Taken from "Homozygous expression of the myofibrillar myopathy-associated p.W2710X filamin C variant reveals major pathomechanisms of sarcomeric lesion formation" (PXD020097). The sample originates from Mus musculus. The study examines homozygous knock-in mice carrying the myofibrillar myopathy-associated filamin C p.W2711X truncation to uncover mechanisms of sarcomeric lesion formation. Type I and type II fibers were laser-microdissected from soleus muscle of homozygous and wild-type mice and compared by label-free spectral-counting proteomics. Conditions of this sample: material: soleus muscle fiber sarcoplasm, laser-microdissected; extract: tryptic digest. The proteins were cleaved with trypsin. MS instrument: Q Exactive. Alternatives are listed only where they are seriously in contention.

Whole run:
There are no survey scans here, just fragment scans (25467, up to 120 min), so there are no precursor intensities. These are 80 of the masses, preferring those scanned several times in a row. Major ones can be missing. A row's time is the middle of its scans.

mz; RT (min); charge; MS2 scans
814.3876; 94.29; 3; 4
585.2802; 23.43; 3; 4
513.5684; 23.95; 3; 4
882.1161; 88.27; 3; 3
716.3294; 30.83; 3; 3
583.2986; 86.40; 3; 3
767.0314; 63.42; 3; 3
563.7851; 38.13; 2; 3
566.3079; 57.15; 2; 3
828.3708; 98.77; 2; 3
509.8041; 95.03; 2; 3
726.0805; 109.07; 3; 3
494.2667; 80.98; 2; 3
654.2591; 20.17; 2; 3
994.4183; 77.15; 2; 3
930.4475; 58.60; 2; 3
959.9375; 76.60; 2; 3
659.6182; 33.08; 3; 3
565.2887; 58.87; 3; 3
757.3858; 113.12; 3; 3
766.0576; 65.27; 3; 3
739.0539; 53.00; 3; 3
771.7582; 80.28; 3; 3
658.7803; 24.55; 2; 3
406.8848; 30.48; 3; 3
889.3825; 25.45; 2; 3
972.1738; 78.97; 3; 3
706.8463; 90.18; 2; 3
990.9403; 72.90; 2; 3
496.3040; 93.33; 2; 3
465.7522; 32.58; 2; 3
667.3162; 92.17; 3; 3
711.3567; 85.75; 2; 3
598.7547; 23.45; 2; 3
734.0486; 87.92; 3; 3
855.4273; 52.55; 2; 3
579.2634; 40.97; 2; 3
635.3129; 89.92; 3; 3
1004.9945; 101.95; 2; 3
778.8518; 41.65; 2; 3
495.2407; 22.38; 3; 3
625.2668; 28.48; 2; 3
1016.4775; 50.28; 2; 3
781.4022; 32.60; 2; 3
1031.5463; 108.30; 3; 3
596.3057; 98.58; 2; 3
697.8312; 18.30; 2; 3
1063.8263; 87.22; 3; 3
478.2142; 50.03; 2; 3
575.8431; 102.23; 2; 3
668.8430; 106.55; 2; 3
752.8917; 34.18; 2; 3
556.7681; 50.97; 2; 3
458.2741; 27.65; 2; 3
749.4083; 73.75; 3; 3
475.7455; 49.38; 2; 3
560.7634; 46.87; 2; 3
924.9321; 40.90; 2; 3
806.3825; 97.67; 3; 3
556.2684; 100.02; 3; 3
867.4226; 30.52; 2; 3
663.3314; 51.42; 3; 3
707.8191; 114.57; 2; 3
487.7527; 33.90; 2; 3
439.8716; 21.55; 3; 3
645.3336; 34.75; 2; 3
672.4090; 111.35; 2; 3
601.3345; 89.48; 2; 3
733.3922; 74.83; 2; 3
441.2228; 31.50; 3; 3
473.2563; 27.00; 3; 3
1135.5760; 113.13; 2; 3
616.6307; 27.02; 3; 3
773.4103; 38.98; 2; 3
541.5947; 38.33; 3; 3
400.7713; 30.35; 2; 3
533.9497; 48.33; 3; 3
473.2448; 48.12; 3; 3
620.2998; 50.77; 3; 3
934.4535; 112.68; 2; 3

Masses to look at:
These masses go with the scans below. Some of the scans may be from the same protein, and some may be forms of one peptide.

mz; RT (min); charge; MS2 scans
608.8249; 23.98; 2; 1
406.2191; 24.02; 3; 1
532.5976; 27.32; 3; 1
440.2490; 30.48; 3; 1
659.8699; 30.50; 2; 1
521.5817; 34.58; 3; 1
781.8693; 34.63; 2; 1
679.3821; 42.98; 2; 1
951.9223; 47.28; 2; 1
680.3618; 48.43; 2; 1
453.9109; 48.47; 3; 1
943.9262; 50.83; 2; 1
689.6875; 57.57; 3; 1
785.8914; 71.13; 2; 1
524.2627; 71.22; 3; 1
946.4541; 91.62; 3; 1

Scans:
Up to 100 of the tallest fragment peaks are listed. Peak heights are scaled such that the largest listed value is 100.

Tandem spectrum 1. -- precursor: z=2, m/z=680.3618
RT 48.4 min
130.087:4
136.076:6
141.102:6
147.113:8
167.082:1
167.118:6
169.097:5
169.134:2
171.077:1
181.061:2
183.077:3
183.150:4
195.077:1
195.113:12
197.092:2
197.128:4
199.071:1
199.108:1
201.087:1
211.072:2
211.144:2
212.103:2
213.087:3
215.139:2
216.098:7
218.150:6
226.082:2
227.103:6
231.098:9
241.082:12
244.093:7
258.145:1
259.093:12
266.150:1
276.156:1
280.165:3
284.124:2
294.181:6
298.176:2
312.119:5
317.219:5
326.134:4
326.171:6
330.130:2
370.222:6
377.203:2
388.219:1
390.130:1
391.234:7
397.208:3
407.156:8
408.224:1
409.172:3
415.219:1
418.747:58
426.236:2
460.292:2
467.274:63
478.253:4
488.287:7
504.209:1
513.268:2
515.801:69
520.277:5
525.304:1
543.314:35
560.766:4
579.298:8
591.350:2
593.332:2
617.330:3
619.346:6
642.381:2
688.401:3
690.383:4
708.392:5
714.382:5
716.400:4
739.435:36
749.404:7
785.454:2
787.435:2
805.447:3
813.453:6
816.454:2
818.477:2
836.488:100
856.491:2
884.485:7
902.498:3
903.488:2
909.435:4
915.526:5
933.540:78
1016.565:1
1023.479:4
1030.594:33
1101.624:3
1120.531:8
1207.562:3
Annotation: 147.113 -> y1 +K | 218.150 -> y2 +A | 317.219 -> y3 +V | 543.314 -> y5 +PE | 642.381 -> y6 +V | 739.435 -> y7 +P | 370.222 -> y7²⁺ | 836.488 -> y8 +P | 418.747 -> y8²⁺ | 933.540 -> y9 +P | 467.274 -> y9²⁺ | 1030.594 -> y10 +P | 515.801 -> y10²⁺ | 1101.624 -> y11 +A | 259.093 -> b2 +EE | 330.130 -> b3 +A | 130.087 -> y1-NH3 | 525.304 -> y5-H2O | 818.477 -> y8-H2O | 915.526 -> y9-H2O | 241.082 -> b2-H2O | 312.119 -> b3-H2O | 409.172 -> b4-H2O | 231.098 -> a2 | 141.102 -> int. AP-CO | 167.118 -> int. PP-CO | 169.097 -> int. AP | 169.134 -> int. PV-CO | 183.077 -> int. EA-H2O | 195.113 -> int. PP | 197.128 -> int. PV | 199.108 -> int. PE-CO | 201.087 -> int. EA | 227.103 -> int. PE | 266.150 -> int. APP | 294.181 -> int. PPV | 326.171 -> int. VPE | 391.234 -> int. PPPV | 397.208 -> int. PEVA | 488.287 -> int. PPPPV | 520.277 -> int. PPVPE | 593.332 -> int. PVPEVA | 617.330 -> int. PPPVPE | 619.346 -> int. PPVPEV
Best hit: EEAPPPPVPEVAK - high
Source protein: a variant or close relative of Titin (Ttn, A2ASS6)
Apparently also in the isolation window: NEYPLSQSPNC(cam)GITTTEK, charge 3, m/z 680.32; its peaks: 244.093 -> b2 | 276.156 -> y2 | 377.203 -> y3 | 407.156 -> b3 | 478.253 -> y4 | 504.209 -> b4 | 579.298 -> y5 | 749.404 -> y7 | 909.435 -> y8 | 1023.479 -> y9 | 1120.531 -> y10 | 1207.562 -> y11

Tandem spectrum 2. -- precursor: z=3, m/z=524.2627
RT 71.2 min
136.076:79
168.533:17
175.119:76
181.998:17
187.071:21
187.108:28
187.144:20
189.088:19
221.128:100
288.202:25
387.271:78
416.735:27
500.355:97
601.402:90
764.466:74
Annotation: 175.119 -> y1 +R | 288.202 -> y2 +I | 387.271 -> y3 +V | 500.355 -> y4 +I | 601.402 -> y5 +T | 764.466 -> y6 +Y | 221.128 -> a2 | 187.071 -> int. AD | 136.076 -> imm. Y
Best hit: TFADDAGEYTIVIR - fairly high
Source protein: Titin (Ttn, A2ASS6)

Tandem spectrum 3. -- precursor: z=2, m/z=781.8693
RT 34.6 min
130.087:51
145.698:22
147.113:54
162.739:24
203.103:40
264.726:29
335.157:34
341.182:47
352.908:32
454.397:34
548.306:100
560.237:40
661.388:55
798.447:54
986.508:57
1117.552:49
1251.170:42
Annotation: 147.113 -> y1 +K | 548.306 -> y5 | 661.388 -> y6 +I | 798.447 -> y7 +H | 986.508 -> y9 +GM | 1117.552 -> y10 +M | 203.103 -> b2 +TT | 130.087 -> y1-NH3
Best hit: TTDQMGMHISSQVK - high
Source protein: Titin (Ttn, A2ASS6)

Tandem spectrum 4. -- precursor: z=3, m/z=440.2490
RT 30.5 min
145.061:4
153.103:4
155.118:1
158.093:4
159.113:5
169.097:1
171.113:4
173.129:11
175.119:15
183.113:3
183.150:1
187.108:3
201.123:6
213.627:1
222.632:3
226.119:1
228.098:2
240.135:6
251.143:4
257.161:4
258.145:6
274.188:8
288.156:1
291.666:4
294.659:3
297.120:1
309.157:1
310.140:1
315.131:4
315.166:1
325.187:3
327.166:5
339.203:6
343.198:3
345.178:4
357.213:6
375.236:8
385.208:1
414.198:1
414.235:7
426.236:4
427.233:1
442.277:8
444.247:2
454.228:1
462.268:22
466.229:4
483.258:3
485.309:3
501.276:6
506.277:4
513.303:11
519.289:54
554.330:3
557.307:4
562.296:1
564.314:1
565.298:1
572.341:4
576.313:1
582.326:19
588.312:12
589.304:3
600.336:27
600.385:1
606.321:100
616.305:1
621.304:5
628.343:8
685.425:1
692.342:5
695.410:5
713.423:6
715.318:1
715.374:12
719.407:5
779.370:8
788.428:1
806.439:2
Annotation: 175.119 -> y1 +R | 274.188 -> y2 +V | 375.236 -> y3 +T | 462.268 -> y4 +S | 519.289 -> y5 +G | 606.321 -> y6 +S | 719.407 -> y7 +I | 806.439 -> y8 +S | 258.145 -> b2 +KE | 357.213 -> b3 +V | 414.235 -> b4 +G | 513.303 -> b5 +V | 600.336 -> b6 +S | 713.423 -> b7 +I | 158.093 -> y1-NH3 | 257.161 -> y2-NH3 | 222.632 -> y4-H2O²⁺ | 501.276 -> y5-H2O | 251.143 -> y5-H2O²⁺ | 588.312 -> y6-H2O | 294.659 -> y6-H2O²⁺ | 788.428 -> y8-H2O | 444.247 -> y9-H2O²⁺ | 240.135 -> b2-H2O | 339.203 -> b3-H2O | 582.326 -> b6-H2O | 291.666 -> b6-H2O²⁺ | 695.410 -> b7-H2O | 485.309 -> a5 | 572.341 -> a6 | 685.425 -> a7 | 145.061 -> int. SG | 159.113 -> int. VS-CO | 169.097 -> int. VS-H2O | 173.129 -> int. SI-CO | 183.113 -> int. SI-H2O | 187.108 -> int. VS | 201.123 -> int. SI | 288.156 -> int. SIS | 343.198 -> int. VGVS | 345.178 -> int. SISG | 385.208 -> int. EVGV
Best hit: KEVGVSISGSTVR - high
Source protein: Titin (Ttn, A2ASS6)

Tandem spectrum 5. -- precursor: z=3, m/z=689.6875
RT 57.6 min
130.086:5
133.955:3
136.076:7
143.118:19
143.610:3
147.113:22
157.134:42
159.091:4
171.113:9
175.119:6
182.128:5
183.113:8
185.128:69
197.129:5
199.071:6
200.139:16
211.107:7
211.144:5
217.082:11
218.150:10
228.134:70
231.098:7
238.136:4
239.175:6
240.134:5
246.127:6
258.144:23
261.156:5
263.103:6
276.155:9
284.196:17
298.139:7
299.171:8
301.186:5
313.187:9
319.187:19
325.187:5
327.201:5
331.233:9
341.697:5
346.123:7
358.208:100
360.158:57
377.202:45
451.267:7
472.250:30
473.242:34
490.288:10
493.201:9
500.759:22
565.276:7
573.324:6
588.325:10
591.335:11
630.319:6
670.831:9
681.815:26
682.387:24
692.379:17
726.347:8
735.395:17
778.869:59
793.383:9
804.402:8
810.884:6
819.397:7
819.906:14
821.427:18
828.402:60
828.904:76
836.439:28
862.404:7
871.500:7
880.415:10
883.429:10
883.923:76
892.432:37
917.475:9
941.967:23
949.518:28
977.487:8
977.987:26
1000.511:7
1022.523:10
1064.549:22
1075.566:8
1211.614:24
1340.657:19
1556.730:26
Annotation: 147.113 -> y1 +K | 276.155 -> y2 +E | 377.202 -> y3 +T | 490.288 -> y4 +L | 591.335 -> y5 +T | 692.379 -> y6 +T | 821.427 -> y7 +E | 949.518 -> y8 +K | 1064.549 -> y9 +D | 1211.614 -> y10 +F | 1340.657 -> y11 +E | 670.831 -> y11²⁺ | 1556.730 -> y13 +SE | 778.869 -> y13²⁺ | 828.402 -> y14²⁺ +V | 892.432 -> y15²⁺ +Q | 941.967 -> y16²⁺ +V | 977.487 -> y17²⁺ +A | 185.128 -> b2 +LA | 284.196 -> b3 +V | 130.086 -> y1-NH3 | 258.144 -> y2-H2O | 573.324 -> y5-H2O | 804.402 -> y7-NH3 | 726.347 -> y12-H2O²⁺ | 819.397 -> y14-H2O²⁺ | 883.429 -> y15-H2O²⁺ | 883.923 -> y15-NH3²⁺ | 157.134 -> a2 | 143.118 -> int. AV-CO | 171.113 -> int. AV | 199.071 -> int. SE-H2O | 200.139 -> int. VQ-CO | 217.082 -> int. SE | 228.134 -> int. VQ | 231.098 -> int. ET | 263.103 -> int. FD | 299.171 -> int. AVQ | 327.201 -> int. VQV | 346.123 -> int. SEE | 828.904 -> y14²⁺ 13C
Best hit: LAVQVSEEFDKETTLTEK - high
Source protein: Titin (Ttn, A2ASS6)

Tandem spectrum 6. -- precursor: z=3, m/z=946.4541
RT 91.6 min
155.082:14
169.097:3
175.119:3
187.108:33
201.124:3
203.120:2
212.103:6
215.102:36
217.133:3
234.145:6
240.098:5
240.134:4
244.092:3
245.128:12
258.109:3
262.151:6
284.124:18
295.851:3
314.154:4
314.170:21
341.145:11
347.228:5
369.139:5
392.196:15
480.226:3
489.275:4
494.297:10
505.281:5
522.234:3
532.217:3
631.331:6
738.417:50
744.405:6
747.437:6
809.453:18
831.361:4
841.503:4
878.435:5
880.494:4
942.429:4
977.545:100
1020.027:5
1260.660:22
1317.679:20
Annotation: 234.145 -> y2 +SK | 347.228 -> y3 +I | 494.297 -> y4 +F | 738.417 -> y6 +PF | 809.453 -> y7 +A | 880.494 -> y8 +A | 977.545 -> y9 +P | 489.275 -> y9²⁺ | 1260.660 -> y12 +PGE | 1317.679 -> y13 +G | 215.102 -> b2 +DV | 314.170 -> b3 +V | 831.361 -> b8-H2O | 187.108 -> a2 | 155.082 -> int. GP | 169.097 -> int. PA | 201.124 -> int. SI | 212.103 -> int. GPG | 217.133 -> int. PF-CO | 240.098 -> int. EQ-H2O | 240.134 -> int. PAA | 245.128 -> int. PF | 258.109 -> int. EQ | 284.124 -> int. PGE | 341.145 -> int. GPGE | 392.196 -> int. PFF | 505.281 -> int. PFFI
Best hit: DVVMTDTSITEEQAGPGEPAAPFFISK - fairly high
Source protein: Titin (Ttn, A2ASS6)

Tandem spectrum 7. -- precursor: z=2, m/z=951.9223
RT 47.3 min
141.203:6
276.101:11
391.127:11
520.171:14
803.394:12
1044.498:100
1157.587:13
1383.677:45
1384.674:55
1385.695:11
Annotation: 803.394 -> y7 | 1044.498 -> y10 +PGS | 1157.587 -> y11 +L | 1383.677 -> y13 +PE | 276.101 -> b2 +M(ox)Q | 391.127 -> b3 +D | 520.171 -> b4 +E | 1384.674 -> y13 13C
Best hit: M(ox)QDEPELPGSPEATETR - fairly high
Source protein: Junctional sarcoplasmic reticulum protein 1 (Jsrp1, Q3MI48)

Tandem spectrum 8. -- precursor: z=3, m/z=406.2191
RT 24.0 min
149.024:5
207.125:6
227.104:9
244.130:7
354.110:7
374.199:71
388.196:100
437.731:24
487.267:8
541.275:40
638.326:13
Annotation: 244.130 -> y2 +PQ | 541.275 -> b5 | 638.326 -> b6 +P | 388.196 -> b7²⁺ +H | 437.731 -> b8²⁺ +V | 487.267 -> b9²⁺ +V | 227.104 -> y2-NH3
Best hit: RPASEPHVVPQ - high
Source protein: Titin (Ttn, A2ASS6)

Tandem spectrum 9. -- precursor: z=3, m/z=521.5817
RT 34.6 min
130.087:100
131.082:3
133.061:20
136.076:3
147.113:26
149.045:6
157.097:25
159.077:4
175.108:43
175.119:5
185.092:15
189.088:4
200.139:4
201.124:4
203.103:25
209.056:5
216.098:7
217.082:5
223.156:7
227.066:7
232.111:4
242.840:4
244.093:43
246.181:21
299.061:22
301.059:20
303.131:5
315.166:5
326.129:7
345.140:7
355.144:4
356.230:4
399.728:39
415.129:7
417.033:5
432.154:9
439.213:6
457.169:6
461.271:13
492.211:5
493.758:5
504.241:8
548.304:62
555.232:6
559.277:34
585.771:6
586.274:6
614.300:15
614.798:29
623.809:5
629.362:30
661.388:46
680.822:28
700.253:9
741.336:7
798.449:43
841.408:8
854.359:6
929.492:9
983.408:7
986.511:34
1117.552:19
The same neutral mass as scan 3, in a different charge state and at about the same time. Shared peaks include scan 3's b2, y1, y5, y6, y7, y9 and y10.
Annotation: 147.113 -> y1 +K | 246.181 -> y2 +V | 461.271 -> y4 +SQ | 548.304 -> y5 +S | 661.388 -> y6 +I | 798.449 -> y7 +H | 399.728 -> y7²⁺ | 929.492 -> y8 +M | 986.511 -> y9 +G | 493.758 -> y9²⁺ | 1117.552 -> y10 +M | 559.277 -> y10²⁺ | 680.822 -> y12²⁺ +DQ | 203.103 -> b2 +TT | 130.087 -> y1-NH3 | 356.230 -> y3-H2O | 614.300 -> y11-H2O²⁺ | 614.798 -> y11-NH3²⁺ | 185.092 -> b2-H2O | 175.108 -> a2 | 189.088 -> int. TD-CO | 201.124 -> int. IS | 216.098 -> int. SQ | 217.082 -> int. TD | 244.093 -> int. DQ | 303.131 -> int. SSQ | 315.166 -> int. SQV | 326.129 -> int. GMH | 345.140 -> int. TDQ | 432.154 -> int. DQMG | 439.213 -> int. GMHI | 457.169 -> int. MGMH
Best hit: TTDQMGMHISSQVK - high
Source protein: Titin (Ttn, A2ASS6)

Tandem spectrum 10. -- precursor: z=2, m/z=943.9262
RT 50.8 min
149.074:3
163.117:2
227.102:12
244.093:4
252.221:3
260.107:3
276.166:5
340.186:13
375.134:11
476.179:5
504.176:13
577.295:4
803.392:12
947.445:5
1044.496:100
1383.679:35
Relative to scan 7, the neutral mass is about 15.99 Da lighter. Shared peaks include that scan's y7, y10 and y13. Moved by the same mass: that scan's b2 to 260.107, b3 to 375.134, b4 to 504.176.
Annotation: 276.166 -> y2 +TR | 577.295 -> y5 +ATE | 803.392 -> y7 +PE | 947.445 -> y9 +GS | 1044.496 -> y10 +P | 1383.679 -> y13 +PEL | 260.107 -> b2 +MQ | 375.134 -> b3 +D | 504.176 -> b4 +E | 476.179 -> a4 | 227.102 -> int. EP | 244.093 -> int. QD | 340.186 -> int. PEL
Best hit: MQDEPELPGSPEATETR - high
Source protein: Junctional sarcoplasmic reticulum protein 1 (Jsrp1, Q3MI48)

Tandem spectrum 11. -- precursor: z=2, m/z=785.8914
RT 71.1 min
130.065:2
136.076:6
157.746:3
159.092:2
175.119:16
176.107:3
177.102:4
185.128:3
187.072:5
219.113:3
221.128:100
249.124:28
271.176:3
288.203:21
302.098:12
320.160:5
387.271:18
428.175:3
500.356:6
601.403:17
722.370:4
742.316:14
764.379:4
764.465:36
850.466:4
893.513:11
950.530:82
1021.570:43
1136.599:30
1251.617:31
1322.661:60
Same neutral mass as scan 2, at another charge and at about the same time. Recurring here: scan 2's y1, y2, y3, y4, y5 and y6.
Annotation: 175.119 -> y1 +R | 288.203 -> y2 +I | 387.271 -> y3 +V | 500.356 -> y4 +I | 601.403 -> y5 +T | 764.465 -> y6 +Y | 893.513 -> y7 +E | 950.530 -> y8 +G | 1021.570 -> y9 +A | 1136.599 -> y10 +D | 1251.617 -> y11 +D | 1322.661 -> y12 +A | 249.124 -> b2 +TF | 320.160 -> b3 +A | 271.176 -> y2-NH3 | 221.128 -> a2 | 187.072 -> int. AD | 219.113 -> int. FA | 302.098 -> int. ADD | 136.076 -> imm. Y
Best hit: TFADDAGEYTIVIR - high
Source protein: Titin (Ttn, A2ASS6)

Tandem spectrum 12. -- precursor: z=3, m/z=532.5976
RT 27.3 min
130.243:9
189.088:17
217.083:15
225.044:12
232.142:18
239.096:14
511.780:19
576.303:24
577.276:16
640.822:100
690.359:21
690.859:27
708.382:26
Annotation: 232.142 -> y2 +GR | 708.382 -> y6 | 511.780 -> y9²⁺ +SAR | 576.303 -> y10²⁺ +E | 640.822 -> y11²⁺ +E | 690.359 -> y12²⁺ +V | 217.083 -> b2 +DT | 189.088 -> a2 | 690.859 -> y12²⁺ 13C
Best hit: DTVEESARPHLEGR - fairly high
Source protein: NADH:ubiquinone oxidoreductase core subunit V3 (Ndufv3, Q3U422)

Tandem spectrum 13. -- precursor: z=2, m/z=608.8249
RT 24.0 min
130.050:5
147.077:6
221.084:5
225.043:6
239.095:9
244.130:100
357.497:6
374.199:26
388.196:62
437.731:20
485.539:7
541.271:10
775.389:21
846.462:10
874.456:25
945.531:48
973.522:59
The same neutral mass as scan 8, at another charge and at about the same time. Shared peaks include scan 8's b5, b7²⁺, b8²⁺ and y2.
Annotation: 147.077 -> y1 +Q | 244.130 -> y2 +P | 541.271 -> b5 | 775.389 -> b7 +PH | 388.196 -> b7²⁺ | 874.456 -> b8 +V | 437.731 -> b8²⁺ | 973.522 -> b9 +V | 130.050 -> y1-NH3 | 846.462 -> a8 | 945.531 -> a9
Best hit: RPASEPHVVPQ - high
Source protein: Titin (Ttn, A2ASS6)

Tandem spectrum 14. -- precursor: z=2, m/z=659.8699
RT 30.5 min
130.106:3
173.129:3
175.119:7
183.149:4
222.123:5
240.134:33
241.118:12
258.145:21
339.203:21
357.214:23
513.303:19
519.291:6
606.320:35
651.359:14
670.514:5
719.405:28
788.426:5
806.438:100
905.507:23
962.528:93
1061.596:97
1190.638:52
The same neutral mass as scan 4, at another charge and at about the same time. Shared peaks include scan 4's b2, b3, b5, y1, y5, y6, y7 and y8.
Annotation: 175.119 -> y1 +R | 519.291 -> y5 | 606.320 -> y6 +S | 719.405 -> y7 +I | 806.438 -> y8 +S | 905.507 -> y9 +V | 962.528 -> y10 +G | 1061.596 -> y11 +V | 1190.638 -> y12 +E | 258.145 -> b2 +KE | 357.214 -> b3 +V | 513.303 -> b5 +GV | 788.426 -> y8-H2O | 240.134 -> b2-H2O | 241.118 -> b2-NH3 | 339.203 -> b3-H2O | 651.359 -> precursor-NH3²⁺
Best hit: KEVGVSISGSTVR - high
Source protein: Titin (Ttn, A2ASS6)

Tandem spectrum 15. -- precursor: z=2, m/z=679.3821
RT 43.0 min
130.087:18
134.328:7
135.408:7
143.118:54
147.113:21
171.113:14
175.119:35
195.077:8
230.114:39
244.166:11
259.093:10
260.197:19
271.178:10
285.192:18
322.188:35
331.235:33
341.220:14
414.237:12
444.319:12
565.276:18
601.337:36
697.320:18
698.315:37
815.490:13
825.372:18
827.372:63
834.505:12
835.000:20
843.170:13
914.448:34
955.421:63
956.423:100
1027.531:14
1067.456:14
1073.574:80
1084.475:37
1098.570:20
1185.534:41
Annotation: 147.113 -> y1 +K | 260.197 -> y2 +L | 331.235 -> y3 +A | 444.319 -> y4 +I | 815.490 -> y7 +EEL | 1073.574 -> y9 +EE | 601.337 -> y10²⁺ +K | 285.192 -> b2 +K(fo)K | 414.237 -> b3 +E | 914.448 -> b7 | 1027.531 -> b8 +I | 1098.570 -> b9 +A | 130.087 -> y1-NH3
Best hit: K(fo)KEEEELIALK - medium; alternatively KK(fo)EEEELIALK - very low; alternatively (fo)-KKEEEELIALK - very low
Localization is not certain.
Source protein: Troponin T, fast skeletal muscle (Tnnt3, Q9QZ47) (or a close relative)

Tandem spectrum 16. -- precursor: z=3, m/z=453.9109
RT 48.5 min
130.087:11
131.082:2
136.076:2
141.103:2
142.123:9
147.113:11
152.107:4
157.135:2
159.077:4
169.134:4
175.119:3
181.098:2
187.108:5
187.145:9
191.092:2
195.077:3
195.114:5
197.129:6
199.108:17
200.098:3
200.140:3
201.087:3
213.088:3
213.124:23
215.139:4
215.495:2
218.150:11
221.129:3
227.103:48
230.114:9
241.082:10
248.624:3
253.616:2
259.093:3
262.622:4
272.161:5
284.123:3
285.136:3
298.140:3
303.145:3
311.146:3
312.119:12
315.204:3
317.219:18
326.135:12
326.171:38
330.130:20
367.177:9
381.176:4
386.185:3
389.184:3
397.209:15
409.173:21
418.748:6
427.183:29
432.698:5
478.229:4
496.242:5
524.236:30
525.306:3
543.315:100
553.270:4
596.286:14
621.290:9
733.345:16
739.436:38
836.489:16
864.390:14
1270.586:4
The same neutral mass as scan 1, at another charge and at about the same time. Recurring here: that scan's b3, y1, y2, y3, y5, y7, y8 and y8²⁺.
Annotation: 147.113 -> y1 +K | 218.150 -> y2 +A | 317.219 -> y3 +V | 543.315 -> y5 +PE | 272.161 -> y5²⁺ | 739.436 -> y7 +PV | 836.489 -> y8 +P | 418.748 -> y8²⁺ | 259.093 -> b2 +EE | 330.130 -> b3 +A | 427.183 -> b4 +P | 524.236 -> b5 +P | 621.290 -> b6 +P | 130.087 -> y1-NH3 | 200.140 -> y2-H2O | 525.306 -> y5-H2O | 241.082 -> b2-H2O | 312.119 -> b3-H2O | 409.173 -> b4-H2O | 496.242 -> a5 | 169.134 -> int. PV-CO | 195.114 -> int. PP | 197.129 -> int. PV | 199.108 -> int. PE-CO | 201.087 -> int. EA | 227.103 -> int. PE | 298.140 -> int. EAP | 326.171 -> int. VPE | 397.209 -> int. PEVA
Best hit: EEAPPPPVPEVAK - high
Source protein: a variant or close relative of Titin (Ttn, A2ASS6)

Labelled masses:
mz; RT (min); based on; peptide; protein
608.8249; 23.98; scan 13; RPASEPHVVPQ; Ttn
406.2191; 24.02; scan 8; RPASEPHVVPQ; Ttn
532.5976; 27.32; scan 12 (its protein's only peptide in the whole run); DTVEESARPHLEGR; Ndufv3 (rests on one peptide)
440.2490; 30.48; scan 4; KEVGVSISGSTVR; Ttn
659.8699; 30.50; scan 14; KEVGVSISGSTVR; Ttn
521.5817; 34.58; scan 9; TTDQMGMHISSQVK; Ttn
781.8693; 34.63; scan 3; TTDQMGMHISSQVK; Ttn
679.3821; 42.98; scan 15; K(fo)KEEEELIALK (site uncertain); Tnnt3 (or a close relative)
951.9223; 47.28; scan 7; M(ox)QDEPELPGSPEATETR; Jsrp1
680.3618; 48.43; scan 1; EEAPPPPVPEVAK; a variant or close relative of Ttn
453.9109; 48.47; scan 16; EEAPPPPVPEVAK; a variant or close relative of Ttn
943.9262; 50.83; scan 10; MQDEPELPGSPEATETR; Jsrp1
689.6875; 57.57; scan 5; LAVQVSEEFDKETTLTEK; Ttn
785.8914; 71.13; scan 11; TFADDAGEYTIVIR; Ttn
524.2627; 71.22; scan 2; TFADDAGEYTIVIR; Ttn
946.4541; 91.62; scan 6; DVVMTDTSITEEQAGPGEPAAPFFISK; Ttn

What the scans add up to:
- Scans 1, 2, 3, 4, 5, 6, 8, 9, 11, 13, 14 and 16: 7 peptides of Titin (Ttn, A2ASS6) or of its close relatives.